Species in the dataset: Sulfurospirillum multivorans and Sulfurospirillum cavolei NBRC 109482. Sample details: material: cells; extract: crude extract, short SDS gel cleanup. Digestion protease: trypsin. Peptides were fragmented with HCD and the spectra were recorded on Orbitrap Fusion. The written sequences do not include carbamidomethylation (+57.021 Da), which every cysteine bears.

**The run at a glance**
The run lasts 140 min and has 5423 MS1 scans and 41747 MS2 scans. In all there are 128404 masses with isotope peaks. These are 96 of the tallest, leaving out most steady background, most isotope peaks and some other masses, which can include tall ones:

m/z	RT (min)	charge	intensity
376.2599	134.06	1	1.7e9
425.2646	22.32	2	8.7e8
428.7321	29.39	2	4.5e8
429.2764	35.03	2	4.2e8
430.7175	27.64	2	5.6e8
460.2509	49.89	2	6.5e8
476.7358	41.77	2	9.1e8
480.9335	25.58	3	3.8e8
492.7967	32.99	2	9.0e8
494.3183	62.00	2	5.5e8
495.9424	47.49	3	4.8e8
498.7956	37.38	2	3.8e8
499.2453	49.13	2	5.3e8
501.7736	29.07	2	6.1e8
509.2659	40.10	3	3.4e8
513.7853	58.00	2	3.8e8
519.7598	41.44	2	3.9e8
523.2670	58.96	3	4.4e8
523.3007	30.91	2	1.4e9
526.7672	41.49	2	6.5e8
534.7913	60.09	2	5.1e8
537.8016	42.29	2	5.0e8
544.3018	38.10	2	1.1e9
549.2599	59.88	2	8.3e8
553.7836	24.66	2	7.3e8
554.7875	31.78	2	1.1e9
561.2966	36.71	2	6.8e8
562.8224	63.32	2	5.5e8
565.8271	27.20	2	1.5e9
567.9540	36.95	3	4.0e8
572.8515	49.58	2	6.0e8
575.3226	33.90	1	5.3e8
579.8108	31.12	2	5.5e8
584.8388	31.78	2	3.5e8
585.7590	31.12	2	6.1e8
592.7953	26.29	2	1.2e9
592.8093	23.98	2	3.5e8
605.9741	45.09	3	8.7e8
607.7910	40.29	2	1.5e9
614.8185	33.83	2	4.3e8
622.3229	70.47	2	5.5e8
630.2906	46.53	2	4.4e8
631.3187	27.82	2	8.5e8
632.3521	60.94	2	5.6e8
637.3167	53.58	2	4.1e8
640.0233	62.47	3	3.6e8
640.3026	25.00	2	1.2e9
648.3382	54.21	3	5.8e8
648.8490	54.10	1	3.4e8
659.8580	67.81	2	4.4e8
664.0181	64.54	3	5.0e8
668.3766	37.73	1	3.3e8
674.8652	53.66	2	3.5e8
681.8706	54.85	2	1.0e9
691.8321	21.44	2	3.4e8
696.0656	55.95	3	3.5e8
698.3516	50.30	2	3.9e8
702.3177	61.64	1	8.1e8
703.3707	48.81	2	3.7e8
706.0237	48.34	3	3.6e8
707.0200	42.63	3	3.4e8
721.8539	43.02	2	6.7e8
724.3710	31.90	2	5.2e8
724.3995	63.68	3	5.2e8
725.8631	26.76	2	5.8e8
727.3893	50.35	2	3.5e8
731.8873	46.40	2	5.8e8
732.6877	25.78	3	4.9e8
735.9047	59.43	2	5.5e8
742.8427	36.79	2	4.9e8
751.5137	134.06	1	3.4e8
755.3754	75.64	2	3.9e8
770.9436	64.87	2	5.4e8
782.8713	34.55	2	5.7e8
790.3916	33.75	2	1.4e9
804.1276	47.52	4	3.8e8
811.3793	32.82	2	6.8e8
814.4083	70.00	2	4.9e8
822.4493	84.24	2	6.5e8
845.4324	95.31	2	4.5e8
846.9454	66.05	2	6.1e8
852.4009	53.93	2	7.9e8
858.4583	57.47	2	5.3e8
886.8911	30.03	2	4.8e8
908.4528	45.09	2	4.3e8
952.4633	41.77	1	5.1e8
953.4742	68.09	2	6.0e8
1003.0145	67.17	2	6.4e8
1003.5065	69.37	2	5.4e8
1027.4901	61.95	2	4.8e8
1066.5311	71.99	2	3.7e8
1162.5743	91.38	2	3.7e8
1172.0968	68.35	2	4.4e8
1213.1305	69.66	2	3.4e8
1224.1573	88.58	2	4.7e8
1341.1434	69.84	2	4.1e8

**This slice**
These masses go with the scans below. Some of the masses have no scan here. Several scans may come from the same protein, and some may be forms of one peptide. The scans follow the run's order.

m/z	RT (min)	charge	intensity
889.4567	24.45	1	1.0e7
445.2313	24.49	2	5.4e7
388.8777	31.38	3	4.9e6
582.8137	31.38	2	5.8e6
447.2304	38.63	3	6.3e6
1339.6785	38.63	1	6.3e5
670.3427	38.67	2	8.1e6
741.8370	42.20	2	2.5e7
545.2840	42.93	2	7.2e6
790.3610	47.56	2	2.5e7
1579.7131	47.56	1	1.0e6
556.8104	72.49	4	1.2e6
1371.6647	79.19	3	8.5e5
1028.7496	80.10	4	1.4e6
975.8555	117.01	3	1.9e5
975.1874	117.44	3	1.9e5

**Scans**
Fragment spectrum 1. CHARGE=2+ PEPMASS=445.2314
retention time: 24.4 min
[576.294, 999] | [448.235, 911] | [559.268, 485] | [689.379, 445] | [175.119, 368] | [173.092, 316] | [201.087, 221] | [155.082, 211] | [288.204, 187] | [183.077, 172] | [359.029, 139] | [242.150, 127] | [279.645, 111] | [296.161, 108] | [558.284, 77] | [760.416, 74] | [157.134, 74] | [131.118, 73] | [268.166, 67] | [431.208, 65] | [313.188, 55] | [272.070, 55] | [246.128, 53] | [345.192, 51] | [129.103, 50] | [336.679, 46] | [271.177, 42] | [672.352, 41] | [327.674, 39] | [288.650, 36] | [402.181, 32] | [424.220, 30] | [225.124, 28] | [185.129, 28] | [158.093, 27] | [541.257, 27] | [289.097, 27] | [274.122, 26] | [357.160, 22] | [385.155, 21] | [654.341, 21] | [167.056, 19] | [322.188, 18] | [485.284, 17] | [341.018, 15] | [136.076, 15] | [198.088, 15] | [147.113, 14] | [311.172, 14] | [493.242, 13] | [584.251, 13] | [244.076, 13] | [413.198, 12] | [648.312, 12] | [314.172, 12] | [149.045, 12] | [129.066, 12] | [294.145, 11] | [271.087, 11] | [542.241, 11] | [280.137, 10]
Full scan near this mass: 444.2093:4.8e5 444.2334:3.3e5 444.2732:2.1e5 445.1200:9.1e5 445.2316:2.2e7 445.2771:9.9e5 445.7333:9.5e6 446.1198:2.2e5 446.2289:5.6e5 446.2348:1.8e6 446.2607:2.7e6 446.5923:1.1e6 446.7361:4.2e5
Possible identities: {"EALQCIR": "very high"}
Peaks accounted for:
| m/z | ion |
|---|---|
| 175.119 | y(1) +R |
| 288.204 | y(2) +I |
| 448.235 | y(3) +C |
| 576.294 | y(4) +Q |
| 288.650 | y(4) 2+ |
| 689.379 | y(5) +L |
| 345.192 | y(5) 2+ |
| 760.416 | y(6) +A |
| 201.087 | b(2) +EA |
| 314.172 | b(3) +L |
| 158.093 | y(1)-NH3 |
| 271.177 | y(2)-NH3 |
| 431.208 | y(3)-NH3 |
| 558.284 | y(4)-H2O |
| 559.268 | y(4)-NH3 |
| 280.137 | y(4)-NH3 2+ |
| 672.352 | y(5)-NH3 |
| 336.679 | y(5)-NH3 2+ |
| 183.077 | b(2)-H2O |
| 296.161 | b(3)-H2O |
| 424.220 | b(4)-H2O |
| 584.251 | b(5)-H2O |
| 173.092 | a(2) |
| 157.134 | internal-AL-CO |
| 185.129 | internal-AL |
| 242.150 | internal-LQ |
| 246.128 | internal-CI-CO |
| 274.122 | internal-CI |
| 289.097 | internal-QC |
| 313.188 | internal-ALQ |
| 402.181 | internal-LQC |

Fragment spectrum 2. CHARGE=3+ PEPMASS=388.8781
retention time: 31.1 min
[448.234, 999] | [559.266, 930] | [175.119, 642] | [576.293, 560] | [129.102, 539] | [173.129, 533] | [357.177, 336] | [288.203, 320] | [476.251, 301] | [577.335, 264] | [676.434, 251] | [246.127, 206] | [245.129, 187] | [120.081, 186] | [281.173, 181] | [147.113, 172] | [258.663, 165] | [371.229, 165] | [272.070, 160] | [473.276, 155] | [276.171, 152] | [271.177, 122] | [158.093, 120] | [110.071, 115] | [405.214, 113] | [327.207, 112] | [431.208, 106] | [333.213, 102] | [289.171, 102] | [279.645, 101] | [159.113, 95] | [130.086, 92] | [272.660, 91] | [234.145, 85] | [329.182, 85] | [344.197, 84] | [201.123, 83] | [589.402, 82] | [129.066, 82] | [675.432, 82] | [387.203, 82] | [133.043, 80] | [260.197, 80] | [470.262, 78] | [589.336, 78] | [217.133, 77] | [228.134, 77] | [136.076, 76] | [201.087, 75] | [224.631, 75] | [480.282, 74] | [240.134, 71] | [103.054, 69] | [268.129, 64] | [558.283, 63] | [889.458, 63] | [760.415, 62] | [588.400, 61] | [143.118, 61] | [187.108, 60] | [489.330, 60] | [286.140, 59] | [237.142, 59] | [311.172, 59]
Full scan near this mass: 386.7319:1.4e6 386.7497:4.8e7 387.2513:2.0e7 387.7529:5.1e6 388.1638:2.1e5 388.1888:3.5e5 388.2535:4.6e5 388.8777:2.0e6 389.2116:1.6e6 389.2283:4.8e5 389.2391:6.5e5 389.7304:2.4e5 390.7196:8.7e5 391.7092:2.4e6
Against scan 1, this peptide measures about 275.16 Da heavier. The peaks in common include that scan's y(1), y(2), y(3), y(4) and y(6). Moved by the same mass: that scan's b(2) to 476.251 (b(4) here), b(3) to 589.336 (b(5) here).
Possible identities: {"FKEALQCIR": "very high"}
Peaks accounted for:
| m/z | ion |
|---|---|
| 175.119 | y(1) +R |
| 288.203 | y(2) +I |
| 448.234 | y(3) +C |
| 576.293 | y(4) +Q |
| 760.415 | y(6) +AL |
| 889.458 | y(7) +E |
| 276.171 | b(2) +FK |
| 405.214 | b(3) +E |
| 476.251 | b(4) +A |
| 589.336 | b(5) +L |
| 158.093 | y(1)-NH3 |
| 271.177 | y(2)-NH3 |
| 431.208 | y(3)-NH3 |
| 558.283 | y(4)-H2O |
| 559.266 | y(4)-NH3 |
| 387.203 | b(3)-H2O |
| 201.087 | internal-EA |
| 311.172 | internal-KEA-H2O |
| 329.182 | internal-KEA |
| 120.081 | imm(F) |
| 133.043 | imm(C(cam)) |

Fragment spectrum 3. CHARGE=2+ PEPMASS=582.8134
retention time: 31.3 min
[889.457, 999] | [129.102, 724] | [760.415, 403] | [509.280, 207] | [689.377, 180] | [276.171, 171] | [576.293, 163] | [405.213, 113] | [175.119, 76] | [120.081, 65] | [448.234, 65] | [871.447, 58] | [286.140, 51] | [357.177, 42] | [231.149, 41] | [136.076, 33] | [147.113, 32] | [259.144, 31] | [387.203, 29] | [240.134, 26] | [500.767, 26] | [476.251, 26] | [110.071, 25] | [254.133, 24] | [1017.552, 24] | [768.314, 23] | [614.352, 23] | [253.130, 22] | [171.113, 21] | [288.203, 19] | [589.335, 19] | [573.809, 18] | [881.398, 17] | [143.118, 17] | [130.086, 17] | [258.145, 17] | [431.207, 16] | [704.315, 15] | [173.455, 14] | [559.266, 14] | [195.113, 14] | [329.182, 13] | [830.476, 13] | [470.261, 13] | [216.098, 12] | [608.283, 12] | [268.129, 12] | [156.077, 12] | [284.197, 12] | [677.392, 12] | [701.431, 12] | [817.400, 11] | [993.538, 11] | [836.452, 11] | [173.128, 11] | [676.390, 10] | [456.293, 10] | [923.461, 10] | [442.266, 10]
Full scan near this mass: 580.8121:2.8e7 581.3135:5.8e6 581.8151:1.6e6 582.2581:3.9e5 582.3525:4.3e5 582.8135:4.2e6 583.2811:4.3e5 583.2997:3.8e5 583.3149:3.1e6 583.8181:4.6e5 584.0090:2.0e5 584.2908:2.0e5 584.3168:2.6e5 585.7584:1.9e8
The same neutral mass as scan 2, in a different charge state and at about the same time. Shared peaks include that scan's b(4), b(5), y(1), y(2), y(3), y(4), y(6) and y(7).
Possible identities: {"FKEALQCIR": "very high"}
Peaks accounted for:
| m/z | ion |
|---|---|
| 175.119 | y(1) +R |
| 288.203 | y(2) +I |
| 448.234 | y(3) +C |
| 576.293 | y(4) +Q |
| 689.377 | y(5) +L |
| 760.415 | y(6) +A |
| 889.457 | y(7) +E |
| 1017.552 | y(8) +K |
| 509.280 | y(8) 2+ |
| 276.171 | b(2) +FK |
| 405.213 | b(3) +E |
| 476.251 | b(4) +A |
| 589.335 | b(5) +L |
| 431.207 | y(3)-NH3 |
| 559.266 | y(4)-NH3 |
| 871.447 | y(7)-H2O |
| 500.767 | y(8)-NH3 2+ |
| 259.144 | b(2)-NH3 |
| 387.203 | b(3)-H2O |
| 573.809 | parent-H2O 2+ |
| 240.134 | internal-KE-H2O |
| 258.145 | internal-KE |
| 329.182 | internal-KEA |
| 442.266 | internal-KEAL |
| 120.081 | imm(F) |

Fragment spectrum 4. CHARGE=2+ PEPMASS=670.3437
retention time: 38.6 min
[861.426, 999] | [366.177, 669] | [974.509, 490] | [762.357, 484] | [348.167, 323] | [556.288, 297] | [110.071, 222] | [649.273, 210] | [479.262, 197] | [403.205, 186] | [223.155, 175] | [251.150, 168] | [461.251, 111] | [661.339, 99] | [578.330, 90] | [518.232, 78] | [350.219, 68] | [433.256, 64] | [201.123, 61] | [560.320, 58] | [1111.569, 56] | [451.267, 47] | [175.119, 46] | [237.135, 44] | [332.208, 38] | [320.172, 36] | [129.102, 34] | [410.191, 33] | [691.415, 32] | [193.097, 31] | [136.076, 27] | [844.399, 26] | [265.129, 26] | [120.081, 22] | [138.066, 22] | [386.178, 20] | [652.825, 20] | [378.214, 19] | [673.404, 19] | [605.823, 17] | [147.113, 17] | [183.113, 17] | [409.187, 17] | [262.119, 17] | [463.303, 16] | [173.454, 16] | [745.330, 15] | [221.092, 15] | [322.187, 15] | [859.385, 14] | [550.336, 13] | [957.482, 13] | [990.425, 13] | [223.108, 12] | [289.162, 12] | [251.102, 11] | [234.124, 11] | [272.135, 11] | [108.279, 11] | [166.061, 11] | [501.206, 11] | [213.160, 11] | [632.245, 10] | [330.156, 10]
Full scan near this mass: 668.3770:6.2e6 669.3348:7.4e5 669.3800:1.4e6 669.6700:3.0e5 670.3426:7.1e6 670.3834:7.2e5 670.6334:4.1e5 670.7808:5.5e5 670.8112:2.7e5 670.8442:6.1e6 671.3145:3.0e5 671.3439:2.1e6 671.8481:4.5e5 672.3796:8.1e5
Possible identities: {"EVHIVLMDNNR": "very high"}
Peaks accounted for:
| m/z | ion |
|---|---|
| 175.119 | y(1) +R |
| 289.162 | y(2) +N |
| 403.205 | y(3) +N |
| 518.232 | y(4) +D |
| 649.273 | y(5) +M |
| 762.357 | y(6) +L |
| 861.426 | y(7) +V |
| 974.509 | y(8) +I |
| 1111.569 | y(9) +H |
| 556.288 | y(9) 2+ |
| 605.823 | y(10) 2+ +V |
| 366.177 | b(3) +EVH |
| 479.262 | b(4) +I |
| 578.330 | b(5) +V |
| 691.415 | b(6) +L |
| 272.135 | y(2)-NH3 |
| 386.178 | y(3)-NH3 |
| 501.206 | y(4)-NH3 |
| 632.245 | y(5)-NH3 |
| 745.330 | y(6)-NH3 |
| 844.399 | y(7)-NH3 |
| 957.482 | y(8)-NH3 |
| 348.167 | b(3)-H2O |
| 461.251 | b(4)-H2O |
| 560.320 | b(5)-H2O |
| 673.404 | b(6)-H2O |
| 201.123 | a(2) |
| 451.267 | a(4) |
| 550.336 | a(5) |
| 661.339 | parent-H2O 2+ |
| 213.160 | internal-IV |
| 223.155 | internal-HI-CO |
| 237.135 | internal-VH |
| 251.150 | internal-HI |
| 350.219 | internal-VHI |
| 463.303 | internal-HIVL |
| 110.071 | imm(H) |

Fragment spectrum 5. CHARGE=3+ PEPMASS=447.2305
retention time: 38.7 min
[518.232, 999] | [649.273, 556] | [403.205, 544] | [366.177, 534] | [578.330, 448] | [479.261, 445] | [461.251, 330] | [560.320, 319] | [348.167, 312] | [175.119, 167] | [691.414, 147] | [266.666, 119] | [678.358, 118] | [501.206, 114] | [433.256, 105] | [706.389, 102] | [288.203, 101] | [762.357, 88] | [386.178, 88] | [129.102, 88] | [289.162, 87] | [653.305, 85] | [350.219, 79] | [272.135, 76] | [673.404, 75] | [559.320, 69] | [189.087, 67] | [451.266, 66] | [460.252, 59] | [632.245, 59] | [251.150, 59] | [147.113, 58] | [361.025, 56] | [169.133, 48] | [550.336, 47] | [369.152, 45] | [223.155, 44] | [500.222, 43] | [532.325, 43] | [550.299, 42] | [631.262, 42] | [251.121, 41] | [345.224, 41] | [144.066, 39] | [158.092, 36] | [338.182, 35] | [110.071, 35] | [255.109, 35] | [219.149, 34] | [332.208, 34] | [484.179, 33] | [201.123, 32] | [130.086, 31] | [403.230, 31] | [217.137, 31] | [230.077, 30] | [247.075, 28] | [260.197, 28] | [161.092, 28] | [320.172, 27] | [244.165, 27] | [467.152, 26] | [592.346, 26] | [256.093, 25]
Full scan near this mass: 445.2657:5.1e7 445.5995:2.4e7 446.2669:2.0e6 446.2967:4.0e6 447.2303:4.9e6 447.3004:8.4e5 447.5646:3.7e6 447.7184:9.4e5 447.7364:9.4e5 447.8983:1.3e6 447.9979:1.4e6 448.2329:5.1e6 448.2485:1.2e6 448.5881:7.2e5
Same neutral mass as scan 4, at another charge and at about the same time. Shared peaks include that scan's b(5), b(6), y(1), y(2), y(3), y(4), y(5) and y(6).
Possible identities: {"EVHIVLMDNNR": "very high"}
Peaks accounted for:
| m/z | ion |
|---|---|
| 175.119 | y(1) +R |
| 289.162 | y(2) +N |
| 403.205 | y(3) +N |
| 518.232 | y(4) +D |
| 649.273 | y(5) +M |
| 762.357 | y(6) +L |
| 366.177 | b(3) +EVH |
| 479.261 | b(4) +I |
| 578.330 | b(5) +V |
| 691.414 | b(6) +L |
| 158.092 | y(1)-NH3 |
| 272.135 | y(2)-NH3 |
| 386.178 | y(3)-NH3 |
| 500.222 | y(4)-H2O |
| 501.206 | y(4)-NH3 |
| 631.262 | y(5)-H2O |
| 632.245 | y(5)-NH3 |
| 348.167 | b(3)-H2O |
| 461.251 | b(4)-H2O |
| 560.320 | b(5)-H2O |
| 673.404 | b(6)-H2O |
| 201.123 | a(2) |
| 338.182 | a(3) |
| 451.266 | a(4) |
| 550.336 | a(5) |
| 223.155 | internal-HI-CO |
| 230.077 | internal-DN |
| 247.075 | internal-MD |
| 251.150 | internal-HI |
| 350.219 | internal-VHI |
| 110.071 | imm(H) |

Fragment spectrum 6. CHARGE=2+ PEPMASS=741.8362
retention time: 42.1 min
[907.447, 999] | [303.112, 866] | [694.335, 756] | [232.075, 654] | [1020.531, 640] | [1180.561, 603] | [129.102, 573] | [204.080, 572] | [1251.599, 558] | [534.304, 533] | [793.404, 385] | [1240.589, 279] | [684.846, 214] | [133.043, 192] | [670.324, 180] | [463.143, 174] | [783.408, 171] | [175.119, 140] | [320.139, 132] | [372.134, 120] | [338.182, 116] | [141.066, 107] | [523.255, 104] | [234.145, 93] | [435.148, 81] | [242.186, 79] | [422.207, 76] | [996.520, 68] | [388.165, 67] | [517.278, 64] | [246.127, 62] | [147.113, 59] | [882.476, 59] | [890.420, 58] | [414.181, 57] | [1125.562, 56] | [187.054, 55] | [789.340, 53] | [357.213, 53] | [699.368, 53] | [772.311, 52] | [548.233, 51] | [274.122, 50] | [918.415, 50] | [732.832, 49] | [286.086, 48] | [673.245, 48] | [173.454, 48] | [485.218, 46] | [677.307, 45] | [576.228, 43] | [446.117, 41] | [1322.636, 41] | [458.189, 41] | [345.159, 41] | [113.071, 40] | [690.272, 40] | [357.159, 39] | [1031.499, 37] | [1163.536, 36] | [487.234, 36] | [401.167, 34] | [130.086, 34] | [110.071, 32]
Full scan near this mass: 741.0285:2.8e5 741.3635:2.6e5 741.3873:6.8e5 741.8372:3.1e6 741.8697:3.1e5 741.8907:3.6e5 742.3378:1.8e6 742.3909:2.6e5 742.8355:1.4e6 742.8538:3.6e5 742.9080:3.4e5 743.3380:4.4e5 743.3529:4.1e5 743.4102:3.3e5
Possible identities: {"CAACLNVCPVYR": "very high"}
Peaks accounted for:
| m/z | ion |
|---|---|
| 175.119 | y(1) +R |
| 338.182 | y(2) +Y |
| 534.304 | y(4) +PV |
| 694.335 | y(5) +C |
| 793.404 | y(6) +V |
| 907.447 | y(7) +N |
| 1020.531 | y(8) +L |
| 1180.561 | y(9) +C |
| 1251.599 | y(10) +A |
| 1322.636 | y(11) +A |
| 232.075 | b(2) +CA |
| 303.112 | b(3) +A |
| 463.143 | b(4) +C |
| 576.228 | b(5) +L |
| 690.272 | b(6) +N |
| 789.340 | b(7) +V |
| 517.278 | y(4)-NH3 |
| 677.307 | y(5)-NH3 |
| 890.420 | y(7)-NH3 |
| 1163.536 | y(9)-NH3 |
| 673.245 | b(6)-NH3 |
| 772.311 | b(7)-NH3 |
| 133.043 | a(1) |
| 204.080 | a(2) |
| 435.148 | a(4) |
| 548.233 | a(5) |
| 732.832 | parent-H2O 2+ |
| 246.127 | internal-CL-CO |
| 274.122 | internal-CL |
| 345.159 | internal-ACL |
| 357.159 | internal-VCP |
| 388.165 | internal-CLN |
| 487.234 | internal-CLNV |
Another precursor seems to contribute: IKDENVIFTGMSK [z=2] - y(1) 147.113, y(2) 234.145, b(2) 242.186, b(3) 357.213, y(4) 422.207, y(5) 523.255, y(6) 670.324, b(6) 699.368, y(7) 783.408, y(8) 882.476, y(9) 996.520, y(10) 1125.562, y(11) 1240.589

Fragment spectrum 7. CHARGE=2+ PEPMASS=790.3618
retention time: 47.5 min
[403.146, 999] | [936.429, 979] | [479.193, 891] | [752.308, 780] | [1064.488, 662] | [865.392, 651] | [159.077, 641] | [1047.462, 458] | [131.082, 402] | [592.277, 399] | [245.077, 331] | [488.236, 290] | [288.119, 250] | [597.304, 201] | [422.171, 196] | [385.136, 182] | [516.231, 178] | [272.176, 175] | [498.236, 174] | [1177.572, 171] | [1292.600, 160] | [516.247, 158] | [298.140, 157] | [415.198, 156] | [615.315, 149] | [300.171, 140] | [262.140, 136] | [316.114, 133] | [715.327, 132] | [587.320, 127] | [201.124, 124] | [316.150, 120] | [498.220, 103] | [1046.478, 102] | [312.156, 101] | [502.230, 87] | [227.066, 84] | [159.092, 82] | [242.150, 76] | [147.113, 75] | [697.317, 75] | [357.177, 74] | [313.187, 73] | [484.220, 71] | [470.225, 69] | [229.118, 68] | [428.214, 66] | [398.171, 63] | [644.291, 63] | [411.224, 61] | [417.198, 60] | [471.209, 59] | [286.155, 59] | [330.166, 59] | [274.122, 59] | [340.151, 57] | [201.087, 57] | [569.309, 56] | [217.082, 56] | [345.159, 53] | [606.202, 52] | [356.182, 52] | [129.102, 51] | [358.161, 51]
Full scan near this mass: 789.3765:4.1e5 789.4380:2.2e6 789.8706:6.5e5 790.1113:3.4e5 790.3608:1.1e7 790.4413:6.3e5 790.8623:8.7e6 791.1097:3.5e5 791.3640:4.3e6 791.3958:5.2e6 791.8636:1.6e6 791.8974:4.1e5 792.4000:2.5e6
Possible identities: {"SAEDIQALCIGCDK": "very high"}
Peaks accounted for:
| m/z | ion |
|---|---|
| 147.113 | y(1) +K |
| 262.140 | y(2) +D |
| 422.171 | y(3) +C |
| 479.193 | y(4) +G |
| 592.277 | y(5) +I |
| 752.308 | y(6) +C |
| 865.392 | y(7) +L |
| 936.429 | y(8) +A |
| 1064.488 | y(9) +Q |
| 1177.572 | y(10) +I |
| 1292.600 | y(11) +D |
| 159.077 | b(2) +SA |
| 288.119 | b(3) +E |
| 403.146 | b(4) +D |
| 516.231 | b(5) +I |
| 644.291 | b(6) +Q |
| 715.327 | b(7) +A |
| 129.102 | y(1)-H2O |
| 1046.478 | y(9)-H2O |
| 1047.462 | y(9)-NH3 |
| 385.136 | b(4)-H2O |
| 498.220 | b(5)-H2O |
| 697.317 | b(7)-H2O |
| 131.082 | a(2) |
| 488.236 | a(5) |
| 201.087 | internal-AE |
| 201.124 | internal-DI-CO |
| 217.082 | internal-ED-CO |
| 227.066 | internal-ED-H2O |
| 229.118 | internal-DI |
| 242.150 | internal-IQ |
| 245.077 | internal-ED |
| 274.122 | internal-LC |
| 313.187 | internal-IQA |
| 316.114 | internal-AED |
| 340.151 | internal-EDI-H2O |
| 345.159 | internal-ALC |
| 357.177 | internal-DIQ |
| 358.161 | internal-EDI |
| 428.214 | internal-DIQA |

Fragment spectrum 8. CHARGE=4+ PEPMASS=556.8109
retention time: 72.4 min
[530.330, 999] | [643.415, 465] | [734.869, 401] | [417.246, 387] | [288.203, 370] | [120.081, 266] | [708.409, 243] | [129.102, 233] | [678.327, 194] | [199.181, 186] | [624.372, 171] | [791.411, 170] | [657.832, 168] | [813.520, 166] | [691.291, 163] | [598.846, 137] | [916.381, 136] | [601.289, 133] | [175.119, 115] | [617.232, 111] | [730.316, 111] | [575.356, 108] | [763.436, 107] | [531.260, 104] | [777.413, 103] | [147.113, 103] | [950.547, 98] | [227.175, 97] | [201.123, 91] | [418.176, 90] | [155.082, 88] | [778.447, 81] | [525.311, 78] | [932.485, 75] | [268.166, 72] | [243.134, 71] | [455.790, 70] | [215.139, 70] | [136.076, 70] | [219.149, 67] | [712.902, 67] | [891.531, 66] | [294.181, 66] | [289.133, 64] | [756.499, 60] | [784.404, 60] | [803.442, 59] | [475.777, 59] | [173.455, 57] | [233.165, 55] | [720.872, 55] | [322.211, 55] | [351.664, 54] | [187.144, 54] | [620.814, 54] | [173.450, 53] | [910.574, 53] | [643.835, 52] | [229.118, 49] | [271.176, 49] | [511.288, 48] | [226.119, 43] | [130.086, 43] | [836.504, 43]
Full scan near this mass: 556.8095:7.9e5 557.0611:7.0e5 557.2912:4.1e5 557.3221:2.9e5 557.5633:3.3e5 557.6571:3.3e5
Possible identities: {"CKEICPGKIDIPGLILEIR": "very high"}
Peaks accounted for:
| m/z | ion |
|---|---|
| 175.119 | y(1) +R |
| 288.203 | y(2) +I |
| 417.246 | y(3) +E |
| 530.330 | y(4) +L |
| 643.415 | y(5) +I |
| 322.211 | y(5) 2+ |
| 756.499 | y(6) +L |
| 813.520 | y(7) +G |
| 910.574 | y(8) +P |
| 455.790 | y(8) 2+ |
| 289.133 | b(2) +CK |
| 418.176 | b(3) +E |
| 531.260 | b(4) +I |
| 691.291 | b(5) +C |
| 601.289 | b(10) 2+ |
| 657.832 | b(11) 2+ +I |
| 734.869 | b(13) 2+ +PG |
| 791.411 | b(14) 2+ +L |
| 271.176 | y(2)-NH3 |
| 155.082 | internal-PG |
| 199.181 | internal-LI-CO |
| 201.123 | internal-ID-CO |
| 215.139 | internal-EI-CO |
| 227.175 | internal-LI |
| 229.118 | internal-ID |
| 243.134 | internal-EI |
| 268.166 | internal-IPG |
| 511.288 | internal-PGKID |
| 624.372 | internal-PGKIDI |
Another precursor seems to contribute: NYHSDIADLFVNKPGFIFK [z=4] - y(1) 147.113, y(2) 294.181, b(5) 617.232, y(6) 708.409, b(6) 730.316, y(7) 836.504, b(8) 916.381, y(8) 950.547

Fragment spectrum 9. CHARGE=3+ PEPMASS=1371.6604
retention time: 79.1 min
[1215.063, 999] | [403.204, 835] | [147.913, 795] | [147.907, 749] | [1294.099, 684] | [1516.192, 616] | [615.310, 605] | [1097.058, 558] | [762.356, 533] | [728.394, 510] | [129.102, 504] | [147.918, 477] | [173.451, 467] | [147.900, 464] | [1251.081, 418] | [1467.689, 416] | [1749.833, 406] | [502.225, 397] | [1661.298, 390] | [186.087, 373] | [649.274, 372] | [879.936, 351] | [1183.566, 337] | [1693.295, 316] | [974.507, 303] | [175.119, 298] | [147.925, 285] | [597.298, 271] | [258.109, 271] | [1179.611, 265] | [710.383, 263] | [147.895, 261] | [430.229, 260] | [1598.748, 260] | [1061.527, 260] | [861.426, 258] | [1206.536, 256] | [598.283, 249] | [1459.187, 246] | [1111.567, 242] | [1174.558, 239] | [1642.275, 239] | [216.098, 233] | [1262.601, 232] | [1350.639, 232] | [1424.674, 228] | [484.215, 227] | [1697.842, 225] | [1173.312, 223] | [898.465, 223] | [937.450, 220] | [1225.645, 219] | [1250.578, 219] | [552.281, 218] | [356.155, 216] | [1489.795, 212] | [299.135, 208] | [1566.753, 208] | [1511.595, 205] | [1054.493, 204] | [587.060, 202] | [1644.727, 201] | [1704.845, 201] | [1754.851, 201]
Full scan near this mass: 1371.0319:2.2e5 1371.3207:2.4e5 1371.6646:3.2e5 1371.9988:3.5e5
Possible identities: {"NATSQLLTSYVSFISAPTQNDDGSM(+15.99)KEVHIVLMDNNR as its M+1 isotope": "high"}
Peaks accounted for:
| m/z | ion |
|---|---|
| 175.119 | y(1) +R |
| 403.204 | y(3) +NN |
| 649.274 | y(5) +MD |
| 762.356 | y(6) +L |
| 861.426 | y(7) +V |
| 974.507 | y(8) +I |
| 1111.567 | y(9) +H |
| 879.936 | y(15) 2+ |
| 937.450 | y(16) 2+ +D |
| 1215.063 | y(21) 2+ |
| 1250.578 | y(22) 2+ +A |
| 1294.099 | y(23) 2+ +S |
| 1350.639 | y(24) 2+ +I |
| 1467.689 | y(26) 2+ +SF |
| 1598.748 | y(28) 2+ +YV |
| 1642.275 | y(29) 2+ +S |
| 186.087 | b(2) +NA |
| 502.225 | b(5) +TSQ |
| 615.310 | b(6) +L |
| 728.394 | b(7) +L |
| 1459.187 | y(26)-NH3 2+ |
| 1566.753 | y(28)-CH4SO 2+ |
| 356.155 | b(4)-H2O |
| 484.215 | b(5)-H2O |
| 597.298 | b(6)-H2O |
| 598.283 | b(6)-NH3 |
| 710.383 | b(7)-H2O |
| 898.465 | b(9)-H2O |
| 1061.527 | b(10)-H2O |
| 216.098 | internal-SQ |
| 430.229 | internal-TSQL |
| 1251.081 | y(22) 2+ M+1 |

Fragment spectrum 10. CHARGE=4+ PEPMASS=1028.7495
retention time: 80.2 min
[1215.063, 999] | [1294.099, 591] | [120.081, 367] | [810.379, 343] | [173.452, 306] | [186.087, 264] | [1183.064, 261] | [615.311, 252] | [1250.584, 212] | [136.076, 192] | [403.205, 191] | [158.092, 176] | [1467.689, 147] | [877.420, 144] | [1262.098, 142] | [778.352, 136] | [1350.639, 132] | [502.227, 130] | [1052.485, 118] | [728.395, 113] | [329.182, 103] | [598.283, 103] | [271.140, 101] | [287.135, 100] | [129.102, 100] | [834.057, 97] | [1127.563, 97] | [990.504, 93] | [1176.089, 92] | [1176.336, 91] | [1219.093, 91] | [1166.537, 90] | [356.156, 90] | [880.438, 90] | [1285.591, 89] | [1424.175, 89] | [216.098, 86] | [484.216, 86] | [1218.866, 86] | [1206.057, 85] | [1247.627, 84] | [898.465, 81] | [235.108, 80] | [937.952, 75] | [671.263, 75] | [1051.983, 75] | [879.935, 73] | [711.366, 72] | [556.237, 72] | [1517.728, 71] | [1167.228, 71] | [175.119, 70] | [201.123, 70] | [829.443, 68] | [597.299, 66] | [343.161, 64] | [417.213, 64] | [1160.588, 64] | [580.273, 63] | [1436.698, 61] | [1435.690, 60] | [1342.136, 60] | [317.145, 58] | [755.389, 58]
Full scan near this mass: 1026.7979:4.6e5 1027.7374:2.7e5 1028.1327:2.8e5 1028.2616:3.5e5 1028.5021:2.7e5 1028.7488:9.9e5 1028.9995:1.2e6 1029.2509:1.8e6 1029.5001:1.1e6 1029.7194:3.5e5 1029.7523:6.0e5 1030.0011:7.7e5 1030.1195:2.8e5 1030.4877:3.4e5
Possible identities: {"NATSQLLTSYVSFISAPTQNDDGSMKEVHIVLM(+15.99)DNNR": "very high"}
Peaks accounted for:
| m/z | ion |
|---|---|
| 175.119 | y(1) +R |
| 403.205 | y(3) +NN |
| 778.352 | y(6) +LM(+15.99)D |
| 877.420 | y(7) +V |
| 990.504 | y(8) +I |
| 1127.563 | y(9) +H |
| 879.935 | y(15) 2+ |
| 1051.983 | y(18) 2+ +NDD |
| 1166.537 | y(20) 2+ +TQ |
| 1215.063 | y(21) 2+ +P |
| 810.379 | y(21) 3+ |
| 1250.584 | y(22) 2+ +A |
| 834.057 | y(22) 3+ |
| 1294.099 | y(23) 2+ +S |
| 1350.639 | y(24) 2+ +I |
| 1424.175 | y(25) 2+ +F |
| 1467.689 | y(26) 2+ +S |
| 186.087 | b(2) +NA |
| 287.135 | b(3) +T |
| 502.227 | b(5) +SQ |
| 615.311 | b(6) +L |
| 728.395 | b(7) +L |
| 829.443 | b(8) +T |
| 1183.064 | y(21)-CH4SO 2+ |
| 1206.057 | y(21)-H2O 2+ |
| 1262.098 | y(23)-CH4SO 2+ |
| 1285.591 | y(23)-NH3 2+ |
| 1342.136 | y(24)-NH3 2+ |
| 1435.690 | y(26)-CH4SO 2+ |
| 356.156 | b(4)-H2O |
| 484.216 | b(5)-H2O |
| 597.299 | b(6)-H2O |
| 598.283 | b(6)-NH3 |
| 711.366 | b(7)-NH3 |
| 898.465 | b(9)-H2O |
| 1160.588 | b(11)-H2O |
| 1247.627 | b(12)-H2O |
| 158.092 | a(2) |
| 201.123 | internal-IS |
| 216.098 | internal-SQ |
| 235.108 | internal-SF |
| 317.145 | internal-TSQ |
| 329.182 | internal-SQL |
| 556.237 | internal-PTQND |
| 671.263 | internal-PTQNDD |
| 120.081 | imm(F) |
| 136.076 | imm(Y) |
| 880.438 | y(15) 2+ M+1 |
| 1052.485 | y(18) 2+ M+1 |

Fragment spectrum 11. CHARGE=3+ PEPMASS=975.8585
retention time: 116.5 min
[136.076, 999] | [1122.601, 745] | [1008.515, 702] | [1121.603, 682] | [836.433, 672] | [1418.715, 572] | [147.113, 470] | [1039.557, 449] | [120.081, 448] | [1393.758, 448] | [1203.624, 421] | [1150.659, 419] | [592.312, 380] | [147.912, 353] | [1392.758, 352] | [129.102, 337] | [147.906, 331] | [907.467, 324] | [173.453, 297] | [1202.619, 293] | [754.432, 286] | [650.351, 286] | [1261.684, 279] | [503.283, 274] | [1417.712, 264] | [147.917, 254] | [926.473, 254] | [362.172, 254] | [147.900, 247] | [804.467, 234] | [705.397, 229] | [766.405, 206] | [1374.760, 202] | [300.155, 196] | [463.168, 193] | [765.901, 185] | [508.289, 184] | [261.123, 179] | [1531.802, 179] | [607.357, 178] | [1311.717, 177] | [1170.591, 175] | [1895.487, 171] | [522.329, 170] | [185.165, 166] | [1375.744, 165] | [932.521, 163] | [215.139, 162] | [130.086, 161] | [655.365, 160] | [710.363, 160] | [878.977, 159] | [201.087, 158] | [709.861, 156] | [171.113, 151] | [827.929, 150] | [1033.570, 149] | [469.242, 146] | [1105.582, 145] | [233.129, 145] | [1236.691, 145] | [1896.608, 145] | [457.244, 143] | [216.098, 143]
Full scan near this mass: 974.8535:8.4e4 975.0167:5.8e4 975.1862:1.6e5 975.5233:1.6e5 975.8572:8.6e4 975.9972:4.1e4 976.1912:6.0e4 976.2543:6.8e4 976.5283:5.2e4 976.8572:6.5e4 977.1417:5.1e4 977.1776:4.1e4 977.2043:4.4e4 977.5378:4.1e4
Possible identities: {"LVTGHVFGDIYTGGIGTILTAWFNELK as its M+3 isotope": "very high"}
Peaks accounted for:
| m/z | ion |
|---|---|
| 147.113 | y(1) +K |
| 503.283 | y(4) +NEL |
| 650.351 | y(5) +F |
| 836.433 | y(6) +W |
| 907.467 | y(7) +A |
| 1008.515 | y(8) +T |
| 1121.603 | y(9) +L |
| 1392.758 | y(12) +GTI |
| 508.289 | b(5) |
| 607.357 | b(6) +V |
| 754.432 | b(7) +F |
| 926.473 | b(9) +GD |
| 1039.557 | b(10) +I |
| 1202.619 | b(11) +Y |
| 1417.712 | b(14) +TGG |
| 765.901 | b(15) 2+ +I |
| 129.102 | y(1)-H2O |
| 130.086 | y(1)-NH3 |
| 185.165 | a(2) |
| 171.113 | internal-GI |
| 215.139 | internal-TI |
| 216.098 | internal-TGG |
| 120.081 | imm(F) |
| 136.076 | imm(Y) |
| 766.405 | b(15) 2+ M+1 |
| 1122.601 | y(9) M+1 |
| 1203.624 | b(11) M+1 |
| 1393.758 | y(12) M+1 |
| 1418.715 | b(14) M+1 |

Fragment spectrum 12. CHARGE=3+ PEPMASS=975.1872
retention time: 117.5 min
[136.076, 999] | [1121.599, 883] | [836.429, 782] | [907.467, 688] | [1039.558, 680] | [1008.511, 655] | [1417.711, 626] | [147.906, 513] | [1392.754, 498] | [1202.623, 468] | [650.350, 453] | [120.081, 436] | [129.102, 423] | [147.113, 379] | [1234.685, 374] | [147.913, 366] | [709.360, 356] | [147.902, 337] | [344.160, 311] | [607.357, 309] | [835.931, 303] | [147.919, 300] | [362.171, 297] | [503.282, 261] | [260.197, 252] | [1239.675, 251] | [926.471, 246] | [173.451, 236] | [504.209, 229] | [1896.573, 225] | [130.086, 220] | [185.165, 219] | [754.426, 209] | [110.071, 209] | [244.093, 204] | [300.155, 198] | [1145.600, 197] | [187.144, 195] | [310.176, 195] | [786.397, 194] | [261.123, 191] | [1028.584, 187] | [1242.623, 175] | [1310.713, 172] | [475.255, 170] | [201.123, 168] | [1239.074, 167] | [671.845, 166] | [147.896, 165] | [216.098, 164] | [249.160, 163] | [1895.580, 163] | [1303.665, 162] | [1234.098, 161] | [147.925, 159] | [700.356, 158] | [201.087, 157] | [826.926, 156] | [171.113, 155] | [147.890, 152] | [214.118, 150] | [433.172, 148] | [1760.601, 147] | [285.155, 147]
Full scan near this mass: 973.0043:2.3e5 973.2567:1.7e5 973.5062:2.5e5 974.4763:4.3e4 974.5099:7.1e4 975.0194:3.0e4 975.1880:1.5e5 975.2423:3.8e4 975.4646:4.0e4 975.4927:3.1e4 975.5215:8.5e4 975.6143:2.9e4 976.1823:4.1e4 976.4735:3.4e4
Possible identities: {"LVTGHVFGDIYTGGIGTILTAWFNELK as its M+1 isotope": "very high"}
Peaks accounted for:
| m/z | ion |
|---|---|
| 147.113 | y(1) +K |
| 260.197 | y(2) +L |
| 503.282 | y(4) +NE |
| 650.350 | y(5) +F |
| 836.429 | y(6) +W |
| 907.467 | y(7) +A |
| 1008.511 | y(8) +T |
| 1121.599 | y(9) +L |
| 1234.685 | y(10) +I |
| 1392.754 | y(12) +GT |
| 607.357 | b(6) |
| 754.426 | b(7) +F |
| 926.471 | b(9) +GD |
| 1039.558 | b(10) +I |
| 1202.623 | b(11) +Y |
| 1303.665 | b(12) +T |
| 1417.711 | b(14) +GG |
| 709.360 | b(14) 2+ |
| 129.102 | y(1)-H2O |
| 130.086 | y(1)-NH3 |
| 671.845 | b(13)-H2O 2+ |
| 700.356 | b(14)-H2O 2+ |
| 835.931 | b(17)-H2O 2+ |
| 185.165 | a(2) |
| 171.113 | internal-GI |
| 201.123 | internal-VT |
| 216.098 | internal-TGG |
| 244.093 | internal-NE |
| 285.155 | internal-GGIG |
| 110.071 | imm(H) |
| 120.081 | imm(F) |
| 136.076 | imm(Y) |

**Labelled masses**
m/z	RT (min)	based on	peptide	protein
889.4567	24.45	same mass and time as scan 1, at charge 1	EALQCIR	Oxidoreductase, YkgE/YkgF-like (A0AA86ALB8)
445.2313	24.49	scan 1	EALQCIR	Oxidoreductase, YkgE/YkgF-like (A0AA86ALB8)
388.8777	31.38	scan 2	FKEALQCIR	Oxidoreductase, YkgE/YkgF-like (A0AA86ALB8)
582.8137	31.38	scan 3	FKEALQCIR	Oxidoreductase, YkgE/YkgF-like (A0AA86ALB8)
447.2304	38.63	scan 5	EVHIVLMDNNR	Oxidoreductase, YkgE/YkgF-like (A0AA86ALB8)
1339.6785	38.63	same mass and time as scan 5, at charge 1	EVHIVLMDNNR	Oxidoreductase, YkgE/YkgF-like (A0AA86ALB8)
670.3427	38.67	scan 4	EVHIVLMDNNR	Oxidoreductase, YkgE/YkgF-like (A0AA86ALB8)
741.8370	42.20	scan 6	CAACLNVCPVYR	Oxidoreductase, YkgE/YkgF-like (A0AA86ALB8)
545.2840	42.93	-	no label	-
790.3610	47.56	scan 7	SAEDIQALCIGCDK	Oxidoreductase, YkgE/YkgF-like (A0AA86ALB8)
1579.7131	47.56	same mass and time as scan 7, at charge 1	SAEDIQALCIGCDK	Oxidoreductase, YkgE/YkgF-like (A0AA86ALB8)
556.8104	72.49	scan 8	CKEICPGKIDIPGLILEIR	Oxidoreductase, YkgE/YkgF-like (A0AA86ALB8)
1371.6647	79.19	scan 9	NATSQLLTSYVSFISAPTQNDDGSM(+15.99)KEVHIVLMDNNR as its M+1 isotope	Oxidoreductase, YkgE/YkgF-like (A0AA86ALB8)
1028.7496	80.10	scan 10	NATSQLLTSYVSFISAPTQNDDGSMKEVHIVLM(+15.99)DNNR	Oxidoreductase, YkgE/YkgF-like (A0AA86ALB8)
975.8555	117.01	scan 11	LVTGHVFGDIYTGGIGTILTAWFNELK as its M+3 isotope	Oxidoreductase, YkgE/YkgF-like (A0AA86ALB8)
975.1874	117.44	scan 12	LVTGHVFGDIYTGGIGTILTAWFNELK as its M+1 isotope	Oxidoreductase, YkgE/YkgF-like (A0AA86ALB8)

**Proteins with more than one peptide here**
- Scans 1, 2, 3, 4, 5, 6, 7, 8, 9, 10, 11 and 12: 8 peptides of Oxidoreductase, YkgE/YkgF-like (SMUL_1318, A0AA86ALB8). These scans cover residues 253-289 and 298-378 of its 708 residues.